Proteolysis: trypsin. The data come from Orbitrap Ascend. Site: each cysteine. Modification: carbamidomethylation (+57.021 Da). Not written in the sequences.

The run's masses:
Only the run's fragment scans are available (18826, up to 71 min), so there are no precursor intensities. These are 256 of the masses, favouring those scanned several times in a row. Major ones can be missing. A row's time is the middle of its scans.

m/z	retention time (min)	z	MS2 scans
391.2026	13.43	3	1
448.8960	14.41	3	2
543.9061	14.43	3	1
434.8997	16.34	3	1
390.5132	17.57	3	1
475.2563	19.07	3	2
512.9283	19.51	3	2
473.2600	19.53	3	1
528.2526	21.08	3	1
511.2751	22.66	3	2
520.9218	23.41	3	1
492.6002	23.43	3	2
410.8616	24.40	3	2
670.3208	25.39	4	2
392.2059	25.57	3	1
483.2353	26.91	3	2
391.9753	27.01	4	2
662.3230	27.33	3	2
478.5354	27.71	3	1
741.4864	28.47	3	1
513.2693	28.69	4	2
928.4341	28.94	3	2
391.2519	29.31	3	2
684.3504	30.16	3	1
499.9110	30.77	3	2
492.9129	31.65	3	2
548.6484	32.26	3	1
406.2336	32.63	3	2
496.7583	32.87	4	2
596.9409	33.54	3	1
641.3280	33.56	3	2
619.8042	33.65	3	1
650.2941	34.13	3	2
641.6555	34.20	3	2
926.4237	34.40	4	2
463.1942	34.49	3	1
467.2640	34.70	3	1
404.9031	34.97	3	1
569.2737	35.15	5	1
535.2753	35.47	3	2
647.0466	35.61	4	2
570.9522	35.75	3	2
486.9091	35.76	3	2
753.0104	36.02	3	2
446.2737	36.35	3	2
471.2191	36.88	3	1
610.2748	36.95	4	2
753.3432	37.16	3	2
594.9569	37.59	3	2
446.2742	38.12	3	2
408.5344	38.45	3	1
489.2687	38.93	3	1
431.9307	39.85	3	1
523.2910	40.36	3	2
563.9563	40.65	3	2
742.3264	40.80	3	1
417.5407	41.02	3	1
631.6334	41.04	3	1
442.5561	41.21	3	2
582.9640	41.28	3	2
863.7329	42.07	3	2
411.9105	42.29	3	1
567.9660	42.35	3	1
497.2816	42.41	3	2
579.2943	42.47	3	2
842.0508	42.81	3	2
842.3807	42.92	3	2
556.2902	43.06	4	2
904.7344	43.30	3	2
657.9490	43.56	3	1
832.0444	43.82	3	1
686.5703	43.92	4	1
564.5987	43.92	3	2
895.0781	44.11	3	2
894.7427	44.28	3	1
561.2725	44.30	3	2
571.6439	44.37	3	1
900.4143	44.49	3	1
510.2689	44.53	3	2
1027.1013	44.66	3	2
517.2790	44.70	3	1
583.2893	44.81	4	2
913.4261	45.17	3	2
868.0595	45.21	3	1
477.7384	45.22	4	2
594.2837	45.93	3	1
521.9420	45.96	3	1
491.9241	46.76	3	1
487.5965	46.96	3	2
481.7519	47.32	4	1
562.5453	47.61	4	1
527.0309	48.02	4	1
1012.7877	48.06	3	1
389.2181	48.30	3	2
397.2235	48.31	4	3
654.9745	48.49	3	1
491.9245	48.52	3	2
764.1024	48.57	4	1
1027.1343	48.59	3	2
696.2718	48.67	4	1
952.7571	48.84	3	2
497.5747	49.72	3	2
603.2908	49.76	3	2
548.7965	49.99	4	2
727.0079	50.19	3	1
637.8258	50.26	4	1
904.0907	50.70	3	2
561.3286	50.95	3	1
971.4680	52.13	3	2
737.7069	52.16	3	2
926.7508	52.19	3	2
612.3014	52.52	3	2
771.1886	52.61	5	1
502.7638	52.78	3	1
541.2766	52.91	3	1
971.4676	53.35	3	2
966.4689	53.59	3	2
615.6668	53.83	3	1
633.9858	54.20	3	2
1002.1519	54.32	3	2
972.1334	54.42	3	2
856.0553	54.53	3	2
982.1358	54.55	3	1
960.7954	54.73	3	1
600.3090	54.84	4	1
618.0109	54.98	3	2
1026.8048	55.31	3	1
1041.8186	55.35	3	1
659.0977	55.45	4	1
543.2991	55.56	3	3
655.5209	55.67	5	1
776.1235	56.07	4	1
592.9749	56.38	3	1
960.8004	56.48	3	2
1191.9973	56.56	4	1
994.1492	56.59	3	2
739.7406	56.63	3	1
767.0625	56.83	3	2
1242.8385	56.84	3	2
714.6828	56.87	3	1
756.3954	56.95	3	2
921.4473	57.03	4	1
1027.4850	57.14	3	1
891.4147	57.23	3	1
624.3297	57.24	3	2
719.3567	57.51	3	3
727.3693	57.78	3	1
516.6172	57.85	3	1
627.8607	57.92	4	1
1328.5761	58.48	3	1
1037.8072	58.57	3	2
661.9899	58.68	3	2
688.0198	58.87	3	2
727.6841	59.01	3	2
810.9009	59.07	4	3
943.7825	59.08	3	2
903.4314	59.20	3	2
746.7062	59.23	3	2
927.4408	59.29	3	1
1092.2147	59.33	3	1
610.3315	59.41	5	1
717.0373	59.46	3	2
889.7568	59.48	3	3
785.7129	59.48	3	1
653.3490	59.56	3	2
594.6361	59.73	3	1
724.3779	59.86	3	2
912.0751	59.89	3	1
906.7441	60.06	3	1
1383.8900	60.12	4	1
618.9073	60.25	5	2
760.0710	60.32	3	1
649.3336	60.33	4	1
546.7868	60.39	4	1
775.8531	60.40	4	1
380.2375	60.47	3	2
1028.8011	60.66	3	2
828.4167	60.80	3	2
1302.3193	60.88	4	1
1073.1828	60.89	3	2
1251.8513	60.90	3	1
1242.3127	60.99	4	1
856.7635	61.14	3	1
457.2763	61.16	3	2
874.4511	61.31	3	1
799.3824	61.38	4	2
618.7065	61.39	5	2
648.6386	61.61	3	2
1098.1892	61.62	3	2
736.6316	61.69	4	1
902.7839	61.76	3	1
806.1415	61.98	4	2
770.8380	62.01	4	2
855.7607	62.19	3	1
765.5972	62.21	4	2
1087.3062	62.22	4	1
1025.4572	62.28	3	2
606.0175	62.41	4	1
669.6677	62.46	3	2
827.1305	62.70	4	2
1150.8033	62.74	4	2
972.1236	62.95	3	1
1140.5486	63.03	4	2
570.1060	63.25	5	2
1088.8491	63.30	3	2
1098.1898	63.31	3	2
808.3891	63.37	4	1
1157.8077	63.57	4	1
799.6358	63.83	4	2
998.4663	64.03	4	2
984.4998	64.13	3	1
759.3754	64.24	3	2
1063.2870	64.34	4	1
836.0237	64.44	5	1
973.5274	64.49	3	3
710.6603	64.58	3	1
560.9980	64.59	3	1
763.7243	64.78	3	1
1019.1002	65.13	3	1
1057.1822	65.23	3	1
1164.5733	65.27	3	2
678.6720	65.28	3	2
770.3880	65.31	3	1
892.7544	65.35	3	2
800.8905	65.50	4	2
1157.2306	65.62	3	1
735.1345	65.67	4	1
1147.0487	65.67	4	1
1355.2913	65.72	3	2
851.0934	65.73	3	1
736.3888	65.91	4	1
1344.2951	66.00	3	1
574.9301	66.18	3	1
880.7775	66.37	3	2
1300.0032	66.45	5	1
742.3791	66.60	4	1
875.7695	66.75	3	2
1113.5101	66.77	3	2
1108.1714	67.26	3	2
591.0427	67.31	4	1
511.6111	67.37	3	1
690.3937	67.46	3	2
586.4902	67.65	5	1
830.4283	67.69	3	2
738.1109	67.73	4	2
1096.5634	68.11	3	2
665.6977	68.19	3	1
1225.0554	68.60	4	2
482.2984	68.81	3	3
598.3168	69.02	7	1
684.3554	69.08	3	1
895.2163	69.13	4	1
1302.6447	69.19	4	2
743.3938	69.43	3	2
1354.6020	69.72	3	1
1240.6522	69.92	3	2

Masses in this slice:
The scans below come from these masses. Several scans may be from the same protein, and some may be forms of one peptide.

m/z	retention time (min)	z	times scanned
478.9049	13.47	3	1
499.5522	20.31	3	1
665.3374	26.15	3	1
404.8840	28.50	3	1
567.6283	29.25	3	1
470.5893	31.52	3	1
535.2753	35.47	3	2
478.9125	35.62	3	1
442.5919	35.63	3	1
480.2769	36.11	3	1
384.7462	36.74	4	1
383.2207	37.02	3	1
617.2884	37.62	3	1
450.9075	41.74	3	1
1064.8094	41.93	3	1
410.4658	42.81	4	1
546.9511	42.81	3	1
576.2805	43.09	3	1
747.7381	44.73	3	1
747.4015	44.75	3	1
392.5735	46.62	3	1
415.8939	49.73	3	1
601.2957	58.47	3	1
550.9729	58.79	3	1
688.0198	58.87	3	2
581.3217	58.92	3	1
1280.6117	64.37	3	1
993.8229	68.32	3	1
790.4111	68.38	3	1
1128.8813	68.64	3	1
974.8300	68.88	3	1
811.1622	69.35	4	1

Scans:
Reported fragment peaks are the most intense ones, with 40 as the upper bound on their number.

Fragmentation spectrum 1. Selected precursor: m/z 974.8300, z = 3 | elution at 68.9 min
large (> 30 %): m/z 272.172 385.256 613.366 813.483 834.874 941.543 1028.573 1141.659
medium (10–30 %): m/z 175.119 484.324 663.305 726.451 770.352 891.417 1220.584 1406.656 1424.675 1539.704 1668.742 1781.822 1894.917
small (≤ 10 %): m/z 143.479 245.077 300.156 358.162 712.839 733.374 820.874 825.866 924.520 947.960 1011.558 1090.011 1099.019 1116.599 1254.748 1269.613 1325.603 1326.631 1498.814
Fragment annotation:
  175.119 y1
  272.172 y2
  385.256 y3
  484.324 y4
  613.366 y5
  726.451 y6
  813.483 y7
  941.543 y8
  1028.573 y9
  1141.659 y10
  1254.748 y11
  1498.814 y13
  300.156 b3
  1325.603 b12
  663.305 b12(2+)
  1424.675 b13
  712.839 b13(2+)
  1539.704 b14
  770.352 b14(2+)
  1668.742 b15
  834.874 b15(2+)
  1781.822 b16
  891.417 b16(2+)
  1894.917 b17
  947.960 b17(2+)
  1099.019 b20(2+)
  1269.613 b23(2+)
  924.520 y8-17
  1406.656 b13-18
  825.866 b15-18(2+)
  1090.011 b20-18(2+)
  245.077 internal DE
  358.162 internal DEI
Rank 1: EGILM(+15.99)AVDHLDDVDEILSQSLEVIPR, 98%

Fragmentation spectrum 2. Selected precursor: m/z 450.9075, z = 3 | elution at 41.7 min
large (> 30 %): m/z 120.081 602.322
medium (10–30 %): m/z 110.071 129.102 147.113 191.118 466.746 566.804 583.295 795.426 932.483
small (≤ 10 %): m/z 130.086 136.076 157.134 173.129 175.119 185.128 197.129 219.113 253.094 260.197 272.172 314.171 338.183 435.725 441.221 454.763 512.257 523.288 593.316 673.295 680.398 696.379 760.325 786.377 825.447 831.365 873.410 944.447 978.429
Fragment annotation:
  147.113 y1
  260.197 y2
  680.398 y6
  795.426 y7
  932.483 y8
  466.746 y8(2+)
  523.288 y9(2+)
  566.804 y10(2+)
  602.322 y11(2+)
  219.113 b2
  978.429 b9
  129.102 y1-18
  130.086 y1-17
  593.316 y11-18(2+)
  191.118 a2
  253.094 internal HD
  338.183 internal SIH
  110.071 imm H
  120.081 imm F
  136.076 imm Y
Rank 1: FASIHDSGYLLK, 99%

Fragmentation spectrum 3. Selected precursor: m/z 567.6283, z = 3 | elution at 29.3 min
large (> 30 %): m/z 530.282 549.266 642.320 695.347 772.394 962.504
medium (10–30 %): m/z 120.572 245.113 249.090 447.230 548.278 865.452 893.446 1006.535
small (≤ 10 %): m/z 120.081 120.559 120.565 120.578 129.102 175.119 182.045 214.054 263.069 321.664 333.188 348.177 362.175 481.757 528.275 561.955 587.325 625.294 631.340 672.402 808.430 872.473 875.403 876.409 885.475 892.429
Fragment annotation:
  175.119 y1
  333.188 y3
  447.230 y4
  548.278 y5
  695.347 y6
  348.177 y6(2+)
  808.430 y7
  865.452 y8
  962.504 y9
  481.757 y9(2+)
  530.282 y10(2+)
  528.275 b5
  642.320 b6
  321.664 b6(2+)
  893.446 b9
  1006.535 b10
  625.294 b6-17
  561.955 prec-17(3+)
  120.081 imm F
Rank 1: KPTSNNPPGIFTNGTR, 99%

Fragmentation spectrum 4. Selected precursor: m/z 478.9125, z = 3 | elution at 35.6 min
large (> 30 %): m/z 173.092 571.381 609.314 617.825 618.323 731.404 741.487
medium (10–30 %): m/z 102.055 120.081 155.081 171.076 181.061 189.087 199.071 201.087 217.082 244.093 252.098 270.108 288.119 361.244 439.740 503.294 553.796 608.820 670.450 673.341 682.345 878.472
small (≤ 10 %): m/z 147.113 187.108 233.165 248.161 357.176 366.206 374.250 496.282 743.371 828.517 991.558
Fragment annotation: no assignments
Rank 1: no peptide assigned

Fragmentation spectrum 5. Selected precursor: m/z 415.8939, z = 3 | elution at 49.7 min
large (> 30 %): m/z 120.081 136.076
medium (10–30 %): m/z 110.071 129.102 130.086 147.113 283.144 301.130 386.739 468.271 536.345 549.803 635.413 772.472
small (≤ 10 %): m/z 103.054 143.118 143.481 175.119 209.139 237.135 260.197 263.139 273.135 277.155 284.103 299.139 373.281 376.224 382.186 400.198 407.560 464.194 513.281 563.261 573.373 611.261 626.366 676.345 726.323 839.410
Fragment annotation:
  147.113 y1
  260.197 y2
  373.281 y3
  536.345 y4
  635.413 y5
  772.472 y6
  386.739 y6(2+)
  468.271 y7(2+)
  549.803 y8(2+)
  611.261 b4
  129.102 y1-18
  130.086 y1-17
  283.144 a2
  209.139 internal HV-28
  237.135 internal HV
  263.139 internal VY
  273.135 internal YH-28
  277.155 internal YL
  301.130 internal YH
  376.224 internal VYL
  400.198 internal YHV
  464.194 internal YYH
  513.281 internal HVYL
  563.261 internal YYHV
  110.071 imm H
  120.081 imm F
  136.076 imm Y
Rank 1: FYYHVYLLK, 99%

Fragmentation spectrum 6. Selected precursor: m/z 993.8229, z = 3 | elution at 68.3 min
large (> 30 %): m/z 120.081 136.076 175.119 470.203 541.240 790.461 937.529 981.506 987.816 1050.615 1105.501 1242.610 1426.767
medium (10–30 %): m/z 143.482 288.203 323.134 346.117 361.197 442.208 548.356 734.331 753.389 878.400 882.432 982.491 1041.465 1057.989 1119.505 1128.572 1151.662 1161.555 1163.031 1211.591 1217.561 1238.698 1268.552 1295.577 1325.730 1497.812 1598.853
Fragment annotation:
  175.119 y1
  288.203 y2
  548.356 y4
  790.461 y6
  937.529 y7
  1050.615 y8
  1151.662 y9
  1238.698 y10
  1325.730 y11
  1426.767 y12
  1497.812 y13
  1598.853 y14
  346.117 b3
  734.331 b7
  1268.552 b12
  987.816 prec-18(3+)
  120.081 imm F
Rank 1: GQCIAGFDNTGFITATSSTLFNQFLLR, 99%

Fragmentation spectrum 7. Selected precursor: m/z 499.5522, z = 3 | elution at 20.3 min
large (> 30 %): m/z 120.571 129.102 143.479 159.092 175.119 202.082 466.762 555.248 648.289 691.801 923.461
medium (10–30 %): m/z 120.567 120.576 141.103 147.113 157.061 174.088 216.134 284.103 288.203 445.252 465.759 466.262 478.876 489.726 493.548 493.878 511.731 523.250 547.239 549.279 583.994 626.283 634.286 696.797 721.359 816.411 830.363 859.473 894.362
Fragment annotation:
  175.119 y1
  288.203 y2
  549.279 y4
  894.362 y7
  511.731 y8(2+)
  555.248 y9(2+)
  648.289 y10(2+)
  691.801 y11(2+)
  202.082 b2
  830.363 y7-64
  523.250 y9-64(2+)
  174.088 a2
  493.548 prec-18(3+)
  493.878 prec-17(3+)
  216.134 internal SK
  159.092 imm W
Rank 1: NSWSKDDDNM(+15.99)LR, 99%

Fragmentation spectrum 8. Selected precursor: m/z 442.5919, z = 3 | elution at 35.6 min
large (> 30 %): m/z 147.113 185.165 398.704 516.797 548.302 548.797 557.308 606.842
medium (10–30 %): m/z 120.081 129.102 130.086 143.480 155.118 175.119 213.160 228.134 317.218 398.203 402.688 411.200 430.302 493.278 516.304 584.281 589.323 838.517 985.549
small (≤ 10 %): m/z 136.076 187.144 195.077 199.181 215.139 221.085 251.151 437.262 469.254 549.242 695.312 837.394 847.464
Fragment annotation:
  147.113 y1
  317.218 y3
  430.302 y4
  838.517 y8
  985.549 y9
  493.278 y9(2+)
  557.308 y10(2+)
  606.842 y11(2+)
  213.160 b2
  129.102 y1-18
  130.086 y1-17
  548.302 y10-18(2+)
  548.797 y10-17(2+)
  185.165 a2
  228.134 internal VQ
  251.151 internal HI
Rank 1: IVQM(+15.99)GTHILGIK, 99%

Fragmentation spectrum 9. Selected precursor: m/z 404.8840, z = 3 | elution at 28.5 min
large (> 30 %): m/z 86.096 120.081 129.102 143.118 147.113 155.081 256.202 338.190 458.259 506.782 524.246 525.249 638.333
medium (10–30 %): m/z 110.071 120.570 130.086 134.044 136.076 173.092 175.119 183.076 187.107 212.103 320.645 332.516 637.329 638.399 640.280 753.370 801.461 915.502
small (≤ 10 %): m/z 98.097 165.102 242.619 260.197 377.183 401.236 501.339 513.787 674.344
Fragment annotation:
  147.113 y1
  260.197 y2
  501.339 y4
  638.399 y5
  801.461 y6
  401.236 y6(2+)
  915.502 y7
  458.259 y7(2+)
  506.782 y8(2+)
  338.190 y8(3+)
  129.102 y1-18
  130.086 y1-17
  183.076 b2-18
  173.092 a2
  640.280 internal PNYHQ
  753.370 internal PNYHQI
  86.096 imm L/I
  110.071 imm H
  136.076 imm Y
Rank 1: EAPNYHQIIK, 99%

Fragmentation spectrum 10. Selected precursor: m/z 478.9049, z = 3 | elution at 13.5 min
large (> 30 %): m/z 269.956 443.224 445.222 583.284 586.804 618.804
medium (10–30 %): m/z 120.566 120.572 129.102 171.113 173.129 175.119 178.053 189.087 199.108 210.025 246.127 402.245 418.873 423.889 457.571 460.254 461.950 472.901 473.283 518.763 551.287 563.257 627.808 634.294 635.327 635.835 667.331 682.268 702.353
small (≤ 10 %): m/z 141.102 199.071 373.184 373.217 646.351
Fragment annotation:
  175.119 y1
  646.351 y6
  518.763 y9(2+)
  583.284 y10(2+)
  618.804 y11(2+)
  667.331 y12(2+)
  445.222 y12(3+)
  199.108 b2
  460.254 y4-18
  551.287 y10-64(2+)
  586.804 y11-64(2+)
  635.327 y12-64(2+)
  171.113 a2
  457.571 prec-64(3+)
  472.901 prec-18(3+)
Rank 1: TPAEM(+15.99)SRPATTTR, 95%

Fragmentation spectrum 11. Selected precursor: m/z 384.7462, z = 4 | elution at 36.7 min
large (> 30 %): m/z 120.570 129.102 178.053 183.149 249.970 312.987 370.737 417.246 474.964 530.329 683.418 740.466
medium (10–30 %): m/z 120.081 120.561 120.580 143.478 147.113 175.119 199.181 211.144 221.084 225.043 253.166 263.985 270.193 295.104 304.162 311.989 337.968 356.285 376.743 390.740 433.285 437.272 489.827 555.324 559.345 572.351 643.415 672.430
Fragment annotation:
  175.119 y1
  304.162 y2
  417.246 y3
  530.329 y4
  643.415 y5
  740.466 y6
  370.737 y6(2+)
  437.272 y11(3+)
  474.964 y12(3+)
  672.430 b12-18(2+)
  199.181 a2
Rank 1: ILRPTSKPILIER, 99%

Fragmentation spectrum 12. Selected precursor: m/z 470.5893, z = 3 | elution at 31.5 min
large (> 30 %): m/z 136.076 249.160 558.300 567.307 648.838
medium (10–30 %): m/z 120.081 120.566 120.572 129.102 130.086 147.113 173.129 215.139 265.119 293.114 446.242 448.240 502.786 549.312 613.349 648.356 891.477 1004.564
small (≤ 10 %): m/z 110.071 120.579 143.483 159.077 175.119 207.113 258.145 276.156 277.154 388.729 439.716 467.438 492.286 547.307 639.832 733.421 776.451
Fragment annotation:
  147.113 y1
  276.156 y2
  448.240 y4
  547.307 y5
  648.356 y6
  776.451 y7
  388.729 y7(2+)
  891.477 y8
  446.242 y8(2+)
  1004.564 y9
  502.786 y9(2+)
  567.307 y10(2+)
  648.838 y11(2+)
  277.154 b2
  129.102 y1-18
  130.086 y1-17
  258.145 y2-18
  558.300 y10-18(2+)
  639.832 y11-18(2+)
  249.160 a2
  265.119 internal YE-28
  293.114 internal YE
  136.076 imm Y
Rank 1: IYELDKTVTAEK, 99%

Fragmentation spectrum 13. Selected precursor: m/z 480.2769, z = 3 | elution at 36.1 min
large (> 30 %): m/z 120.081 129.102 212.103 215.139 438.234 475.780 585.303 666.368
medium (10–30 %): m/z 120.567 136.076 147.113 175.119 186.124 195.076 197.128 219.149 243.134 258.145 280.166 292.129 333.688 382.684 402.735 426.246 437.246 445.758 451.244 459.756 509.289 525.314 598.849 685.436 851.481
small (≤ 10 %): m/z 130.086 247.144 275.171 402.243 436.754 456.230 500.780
Fragment annotation:
  175.119 y1
  456.230 y4
  666.368 y6
  333.688 y6(2+)
  851.481 y8
  426.246 y8(2+)
  475.780 y9(2+)
  525.314 y10(2+)
  598.849 y11(2+)
  243.134 b2
  215.139 a2
  186.124 internal GK
  219.149 internal FV-28
  247.144 internal FV
  120.081 imm F
Rank 1: ELFVVGKPIGHSR, 99%

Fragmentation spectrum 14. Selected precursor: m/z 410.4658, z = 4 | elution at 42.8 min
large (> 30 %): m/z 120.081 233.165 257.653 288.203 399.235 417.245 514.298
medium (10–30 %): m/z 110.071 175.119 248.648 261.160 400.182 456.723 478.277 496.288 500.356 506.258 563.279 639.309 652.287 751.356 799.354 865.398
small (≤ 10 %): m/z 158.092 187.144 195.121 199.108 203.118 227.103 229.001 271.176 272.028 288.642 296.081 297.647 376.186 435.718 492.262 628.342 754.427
Fragment annotation: no assignments
Rank 1: unassigned

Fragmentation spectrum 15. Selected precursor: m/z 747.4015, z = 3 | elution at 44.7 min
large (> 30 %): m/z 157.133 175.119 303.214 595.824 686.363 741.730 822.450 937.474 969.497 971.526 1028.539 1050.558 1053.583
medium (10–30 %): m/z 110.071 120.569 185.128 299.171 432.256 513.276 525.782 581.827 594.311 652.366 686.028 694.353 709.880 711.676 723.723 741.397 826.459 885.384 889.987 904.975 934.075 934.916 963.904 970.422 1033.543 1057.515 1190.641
Fragment annotation:
  822.450 y6
  937.474 y7
  1050.558 y8
  525.782 y8(2+)
  741.397 prec-18(3+)
  741.730 prec-17(3+)
  513.276 internal NERL
Rank 1: VILSMMTTSLLIDNERLYK, 60%; other, 40%

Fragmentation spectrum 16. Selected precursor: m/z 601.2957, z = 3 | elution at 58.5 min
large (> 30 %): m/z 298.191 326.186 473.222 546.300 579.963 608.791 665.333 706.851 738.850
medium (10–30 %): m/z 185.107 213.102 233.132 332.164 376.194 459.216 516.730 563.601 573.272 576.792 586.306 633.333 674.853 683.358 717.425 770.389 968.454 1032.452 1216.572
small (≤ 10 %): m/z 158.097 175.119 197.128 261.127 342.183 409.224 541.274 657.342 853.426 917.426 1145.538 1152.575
Fragment annotation: no assignments
Rank 1: none found

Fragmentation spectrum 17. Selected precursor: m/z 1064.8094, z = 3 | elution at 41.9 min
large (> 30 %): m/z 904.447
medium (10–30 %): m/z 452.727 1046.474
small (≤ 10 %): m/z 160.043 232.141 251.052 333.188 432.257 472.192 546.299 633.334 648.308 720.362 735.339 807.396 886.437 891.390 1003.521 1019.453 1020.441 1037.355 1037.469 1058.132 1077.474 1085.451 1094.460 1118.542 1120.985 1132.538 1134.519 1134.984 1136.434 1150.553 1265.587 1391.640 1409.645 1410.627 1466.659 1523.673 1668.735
Fragment annotation: no assignments
Rank 1: no reliable match

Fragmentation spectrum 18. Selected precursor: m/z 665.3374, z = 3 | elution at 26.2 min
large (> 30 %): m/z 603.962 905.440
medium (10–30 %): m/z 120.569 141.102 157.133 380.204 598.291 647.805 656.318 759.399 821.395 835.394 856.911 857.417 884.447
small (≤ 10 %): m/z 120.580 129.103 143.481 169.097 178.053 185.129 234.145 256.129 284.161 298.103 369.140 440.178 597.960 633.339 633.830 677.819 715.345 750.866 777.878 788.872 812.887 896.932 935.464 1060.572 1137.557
Fragment annotation:
  234.145 y2
  884.447 y8
  677.819 y12(2+)
  777.878 y14(2+)
  821.395 y15(2+)
  856.911 y16(2+)
  905.440 y17(2+)
  603.962 y17(3+)
  185.129 b2
  129.103 y1-18
  812.887 y15-17(2+)
  896.932 y17-17(2+)
  750.866 b15-18(2+)
  157.133 a2
  256.129 internal PAS
  857.417 y16(2+) iso1
Rank 1: ALPASTVNNNQPSHSIESK, 90%

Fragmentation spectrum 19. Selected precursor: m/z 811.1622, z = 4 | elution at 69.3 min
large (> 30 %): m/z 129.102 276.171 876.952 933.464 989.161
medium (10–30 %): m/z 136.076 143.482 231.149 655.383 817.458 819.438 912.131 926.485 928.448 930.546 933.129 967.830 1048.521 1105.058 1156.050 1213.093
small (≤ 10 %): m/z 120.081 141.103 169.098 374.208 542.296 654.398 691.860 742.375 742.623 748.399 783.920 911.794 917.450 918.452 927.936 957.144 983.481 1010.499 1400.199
Fragment annotation:
  817.458 y7
  930.546 y8
  1156.050 b22(2+)
  129.102 y1-18
  136.076 imm Y
Rank 1: SLDTSSYGNDNM(+15.99)AATNKNIAILIDDTIILK picked at isotope +1, 45%; other, 55%

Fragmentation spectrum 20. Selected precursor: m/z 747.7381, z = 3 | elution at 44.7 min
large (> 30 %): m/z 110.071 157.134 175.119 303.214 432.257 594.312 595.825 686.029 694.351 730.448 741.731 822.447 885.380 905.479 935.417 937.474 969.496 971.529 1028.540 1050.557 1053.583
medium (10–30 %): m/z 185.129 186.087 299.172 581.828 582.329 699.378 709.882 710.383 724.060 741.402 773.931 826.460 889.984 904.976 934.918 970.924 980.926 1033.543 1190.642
Fragment annotation:
  822.447 y6
  937.474 y7
  1050.557 y8
  582.329 y9(2+)
  1190.642 b11
  741.402 prec-18(3+)
  741.731 prec-17(3+)
Rank 1: VILSMMTTSLLIDNERLYK picked at isotope +1, 60%; other, 40%

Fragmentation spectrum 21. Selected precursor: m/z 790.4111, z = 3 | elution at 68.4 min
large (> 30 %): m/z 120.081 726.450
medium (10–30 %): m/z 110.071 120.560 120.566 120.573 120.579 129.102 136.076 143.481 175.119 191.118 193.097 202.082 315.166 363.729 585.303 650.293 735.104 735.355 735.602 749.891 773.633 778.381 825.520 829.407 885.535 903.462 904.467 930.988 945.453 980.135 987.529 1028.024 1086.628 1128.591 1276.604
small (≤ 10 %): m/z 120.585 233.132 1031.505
Fragment annotation:
  175.119 y1
  726.450 y6
  363.729 y6(2+)
  825.520 y7
  1086.628 y9
  778.381 b7
  193.097 a2
  120.081 imm F
  136.076 imm Y
Rank 1: GYAPEFLQDYVNFVPDLIIR, 90%
Further peaks fit a co-eluting peptide: HAPTDQPGVDAYKQM(+15.99)LISMLM(+15.99)NVFYQK, charge 4, m/z 790.13; its peaks: y4 585.303, b6 650.293, y7 945.453, y10 1276.604

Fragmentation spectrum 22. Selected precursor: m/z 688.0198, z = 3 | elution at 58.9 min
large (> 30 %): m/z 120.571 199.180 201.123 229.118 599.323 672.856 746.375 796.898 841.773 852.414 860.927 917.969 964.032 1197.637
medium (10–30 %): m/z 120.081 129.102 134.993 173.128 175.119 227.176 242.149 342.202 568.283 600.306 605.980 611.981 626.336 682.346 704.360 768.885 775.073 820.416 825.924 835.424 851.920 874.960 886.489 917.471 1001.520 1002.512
Fragment annotation:
  175.119 y1
  626.336 y5
  886.489 y7
  1001.520 y8
  1197.637 y10
  599.323 y10(2+)
  672.856 y11(2+)
  746.375 y12(2+)
  796.898 y13(2+)
  860.927 y14(2+)
  917.471 y15(2+)
  611.981 y15(3+)
  229.118 b2
  342.202 b3
  852.414 y14-17(2+)
  201.123 a2
  682.346 prec-17(3+)
  199.180 internal LL-28
  227.176 internal LL
  242.149 internal LQ
  120.081 imm F
  917.969 y15(2+) iso1
Rank 1: DLLQTM(+15.99)FPVDFIHEGKR, 99%

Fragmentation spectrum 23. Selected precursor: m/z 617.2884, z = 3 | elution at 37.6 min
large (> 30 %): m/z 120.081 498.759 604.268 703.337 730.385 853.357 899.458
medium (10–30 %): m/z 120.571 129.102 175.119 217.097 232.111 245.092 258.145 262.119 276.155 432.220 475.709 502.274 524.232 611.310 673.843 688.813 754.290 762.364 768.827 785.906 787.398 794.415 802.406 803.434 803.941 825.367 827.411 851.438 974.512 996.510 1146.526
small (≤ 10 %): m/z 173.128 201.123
Fragment annotation:
  175.119 y1
  827.411 y8
  688.813 y13(2+)
  768.827 y14(2+)
  825.367 y15(2+)
  201.123 b2
  173.128 a2
  120.081 imm F
Rank 1: LSICGEESFGTGSNHVR, 90%

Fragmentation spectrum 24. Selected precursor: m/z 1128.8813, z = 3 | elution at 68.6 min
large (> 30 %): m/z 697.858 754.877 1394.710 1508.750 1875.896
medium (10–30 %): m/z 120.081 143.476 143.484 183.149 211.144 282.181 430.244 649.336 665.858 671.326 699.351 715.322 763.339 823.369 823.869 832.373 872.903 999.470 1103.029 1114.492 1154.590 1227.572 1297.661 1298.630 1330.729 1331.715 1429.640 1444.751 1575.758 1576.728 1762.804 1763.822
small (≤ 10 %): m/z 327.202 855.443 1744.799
Fragment annotation:
  999.470 y8
  1114.492 y9
  1227.572 y10
  1508.750 y13
  754.877 y13(2+)
  327.202 b3
  1154.590 b10
  1429.640 b12
  715.322 b12(2+)
  1576.728 b13
  832.373 b14(2+)
  1762.804 b15
  1875.896 b16
  1444.751 y13-64
  823.369 b14-18(2+)
  823.869 b14-17(2+)
  1744.799 b15-18
  872.903 b15-18(2+)
  183.149 internal LP-28
  211.144 internal LP
  282.181 internal PLA
  120.081 imm F
  1763.822 b15 iso1
Rank 1: VNLIGEHIDYCDFSVLPLAIDFDM(+15.99)LCAVK picked at isotope +1, 90%

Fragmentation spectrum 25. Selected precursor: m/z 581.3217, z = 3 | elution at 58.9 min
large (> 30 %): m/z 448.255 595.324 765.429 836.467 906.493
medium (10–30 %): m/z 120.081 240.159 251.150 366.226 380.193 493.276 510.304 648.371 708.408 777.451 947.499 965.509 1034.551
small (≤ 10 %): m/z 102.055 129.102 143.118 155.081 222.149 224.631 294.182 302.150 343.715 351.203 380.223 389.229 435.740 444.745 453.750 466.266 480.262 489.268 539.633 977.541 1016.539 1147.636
Fragment annotation: no assignments
Rank 1: unidentified

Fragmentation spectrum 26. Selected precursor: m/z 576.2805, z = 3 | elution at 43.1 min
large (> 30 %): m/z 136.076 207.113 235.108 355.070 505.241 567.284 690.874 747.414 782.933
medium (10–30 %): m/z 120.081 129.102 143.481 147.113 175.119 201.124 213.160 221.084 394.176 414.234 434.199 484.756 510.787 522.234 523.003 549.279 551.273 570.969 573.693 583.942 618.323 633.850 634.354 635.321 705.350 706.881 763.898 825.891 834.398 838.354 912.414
Fragment annotation:
  434.199 y4
  505.241 y5
  618.323 y6
  705.350 y7
  838.354 b7
  136.076 imm Y
Rank 1: KNDTYTDLASIASGRD, 90%

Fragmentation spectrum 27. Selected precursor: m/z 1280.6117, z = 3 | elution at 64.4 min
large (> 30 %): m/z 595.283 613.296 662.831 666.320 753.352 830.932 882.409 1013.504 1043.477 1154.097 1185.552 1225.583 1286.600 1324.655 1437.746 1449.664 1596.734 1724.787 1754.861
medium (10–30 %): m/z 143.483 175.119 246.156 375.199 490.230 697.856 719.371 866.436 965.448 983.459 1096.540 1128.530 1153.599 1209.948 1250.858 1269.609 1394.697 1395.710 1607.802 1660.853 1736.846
Fragment annotation:
  175.119 y1
  246.156 y2
  375.199 y3
  595.283 y5
  666.320 y6
  753.352 y7
  866.436 y8
  1013.504 y9
  1128.530 y10
  1185.552 y11
  1286.600 y12
  1449.664 y13
  1596.734 y14
  1724.787 y15
  1043.477 y18(2+)
  882.409 b8
  983.459 b9
  1096.540 b10
  1225.583 b11
  613.296 b11(2+)
  1324.655 b12
  662.831 b12(2+)
  1437.746 b13
  719.371 b13(2+)
  1754.861 b16
  965.448 b9-18
  1607.802 b15-18
  1736.846 b16-18
  490.230 internal PTYQ
Rank 1: AFHPDSNITLEVLSTEPTYQFYTGDFLSAGYEAR, 99%

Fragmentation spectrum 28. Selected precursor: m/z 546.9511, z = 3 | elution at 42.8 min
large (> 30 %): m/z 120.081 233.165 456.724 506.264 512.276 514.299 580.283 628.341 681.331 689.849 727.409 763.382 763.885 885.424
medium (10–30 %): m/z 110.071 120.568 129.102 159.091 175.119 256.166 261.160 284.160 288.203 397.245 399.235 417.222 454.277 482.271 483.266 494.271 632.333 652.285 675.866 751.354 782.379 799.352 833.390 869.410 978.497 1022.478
Fragment annotation:
  652.285 y6
  799.352 y7
  456.724 y8(2+)
  506.264 y9(2+)
  763.382 y14(2+)
  628.341 b6
  727.409 b7
  129.102 y1-18
  120.081 imm F
  763.885 y14(2+) iso1
Rank 1: IKNSNAVIFGEGFN(+0.98)K, 25%; other, 75%

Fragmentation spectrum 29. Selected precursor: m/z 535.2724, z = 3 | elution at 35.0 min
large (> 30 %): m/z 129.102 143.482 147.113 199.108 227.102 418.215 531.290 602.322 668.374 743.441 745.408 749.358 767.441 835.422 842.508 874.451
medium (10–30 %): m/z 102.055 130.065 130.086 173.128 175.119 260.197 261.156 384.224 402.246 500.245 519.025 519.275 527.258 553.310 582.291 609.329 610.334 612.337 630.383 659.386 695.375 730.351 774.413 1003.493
Fragment annotation:
  147.113 y1
  260.197 y2
  630.383 y5
  745.408 y6
  874.451 y7
  1003.493 y8
  730.351 b6
  129.102 y1-18
  130.086 y1-17
  102.055 imm E
Rank 1: GKWTQEEDEQLLK, 99%
Further peaks fit a co-eluting peptide: RVDELKGTLQTM(+15.99)M(+15.99)AENIR, charge 4, m/z 535.02; its peaks: y1 175.119, y3 402.246, b4 500.245, y4 531.290, y5 602.322, y6 749.358

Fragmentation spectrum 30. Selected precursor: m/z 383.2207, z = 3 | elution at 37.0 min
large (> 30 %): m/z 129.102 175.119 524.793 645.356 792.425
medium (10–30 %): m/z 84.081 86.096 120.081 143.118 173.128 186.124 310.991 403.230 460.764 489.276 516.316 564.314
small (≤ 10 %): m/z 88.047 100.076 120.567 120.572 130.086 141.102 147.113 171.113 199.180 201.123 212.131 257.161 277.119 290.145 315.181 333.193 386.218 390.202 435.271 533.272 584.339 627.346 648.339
Fragment annotation:
  175.119 y1
  290.145 y2
  403.230 y3
  516.316 y4
  645.356 y5
  792.425 y6
  460.764 y7(2+)
  489.276 y8(2+)
  524.793 y9(2+)
  171.113 b2
  627.346 y5-18
  143.118 a2
  186.124 internal GK
  257.161 internal AGK
  277.119 internal FE
  333.193 internal GKF
  390.202 internal FEL
  84.081 imm K-17
  86.096 imm L/I
  120.081 imm F
Rank 1: VAGKFELLDR, 99%

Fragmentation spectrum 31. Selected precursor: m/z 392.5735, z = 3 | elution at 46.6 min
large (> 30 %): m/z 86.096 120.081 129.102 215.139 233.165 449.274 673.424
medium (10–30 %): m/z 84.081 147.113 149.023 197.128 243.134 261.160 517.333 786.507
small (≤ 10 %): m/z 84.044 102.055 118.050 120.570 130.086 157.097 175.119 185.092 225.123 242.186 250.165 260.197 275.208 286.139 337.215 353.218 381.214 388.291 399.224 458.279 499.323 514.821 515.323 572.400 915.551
Fragment annotation:
  147.113 y1
  275.208 y2
  388.291 y3
  517.333 y4
  673.424 y6
  337.215 y6(2+)
  786.507 y7
  915.551 y8
  458.279 y8(2+)
  514.821 y9(2+)
  261.160 b2
  129.102 y1-18
  130.086 y1-17
  499.323 y4-18
  250.165 y4-18(2+)
  449.274 y8-18(2+)
  233.165 a2
  157.097 internal GV
  215.139 internal LE-28
  225.123 internal LE-18
  242.186 internal LK
  243.134 internal LE
  286.139 internal GVE
  399.224 internal EIGV
  84.044 imm E-18
  84.081 imm K-17
  86.096 imm L/I
  102.055 imm E
  120.081 imm F
  515.323 y9(2+) iso1
Rank 1: FLEIGVELKK, 99%

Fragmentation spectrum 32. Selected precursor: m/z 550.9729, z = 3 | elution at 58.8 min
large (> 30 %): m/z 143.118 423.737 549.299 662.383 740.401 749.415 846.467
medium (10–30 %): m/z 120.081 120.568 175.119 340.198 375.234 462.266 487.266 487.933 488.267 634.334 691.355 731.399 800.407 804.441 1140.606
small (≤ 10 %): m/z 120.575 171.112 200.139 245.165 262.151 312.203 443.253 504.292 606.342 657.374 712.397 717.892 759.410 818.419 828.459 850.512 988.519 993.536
Fragment annotation: no assignments
Rank 1: none found

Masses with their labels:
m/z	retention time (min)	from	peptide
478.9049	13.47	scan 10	TPAEM(+15.99)SRPATTTR
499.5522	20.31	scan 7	NSWSKDDDNM(+15.99)LR
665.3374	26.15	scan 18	ALPASTVNNNQPSHSIESK
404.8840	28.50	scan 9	EAPNYHQIIK
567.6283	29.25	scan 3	KPTSNNPPGIFTNGTR
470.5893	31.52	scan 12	IYELDKTVTAEK
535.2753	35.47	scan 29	GKWTQEEDEQLLK
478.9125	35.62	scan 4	no label
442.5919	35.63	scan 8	IVQM(+15.99)GTHILGIK
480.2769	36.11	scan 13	ELFVVGKPIGHSR
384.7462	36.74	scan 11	ILRPTSKPILIER
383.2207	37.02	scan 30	VAGKFELLDR
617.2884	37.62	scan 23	LSICGEESFGTGSNHVR
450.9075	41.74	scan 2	FASIHDSGYLLK
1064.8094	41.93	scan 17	no label
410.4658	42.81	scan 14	no label
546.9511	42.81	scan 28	IKNSNAVIFGEGFN(+0.98)K (only a guess)
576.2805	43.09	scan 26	KNDTYTDLASIASGRD
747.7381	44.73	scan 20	VILSMMTTSLLIDNERLYK picked at isotope +1 (uncertain)
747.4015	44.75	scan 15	VILSMMTTSLLIDNERLYK (uncertain)
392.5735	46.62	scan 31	FLEIGVELKK
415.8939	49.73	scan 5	FYYHVYLLK
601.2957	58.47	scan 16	no label
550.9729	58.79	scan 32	no label
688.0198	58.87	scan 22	DLLQTM(+15.99)FPVDFIHEGKR
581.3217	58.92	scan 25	no label
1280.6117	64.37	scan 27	AFHPDSNITLEVLSTEPTYQFYTGDFLSAGYEAR
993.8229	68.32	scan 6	GQCIAGFDNTGFITATSSTLFNQFLLR
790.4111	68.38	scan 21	GYAPEFLQDYVNFVPDLIIR
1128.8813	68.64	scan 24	VNLIGEHIDYCDFSVLPLAIDFDM(+15.99)LCAVK picked at isotope +1
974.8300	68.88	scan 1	EGILM(+15.99)AVDHLDDVDEILSQSLEVIPR
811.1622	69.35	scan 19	SLDTSSYGNDNM(+15.99)AATNKNIAILIDDTIILK picked at isotope +1 (only a guess)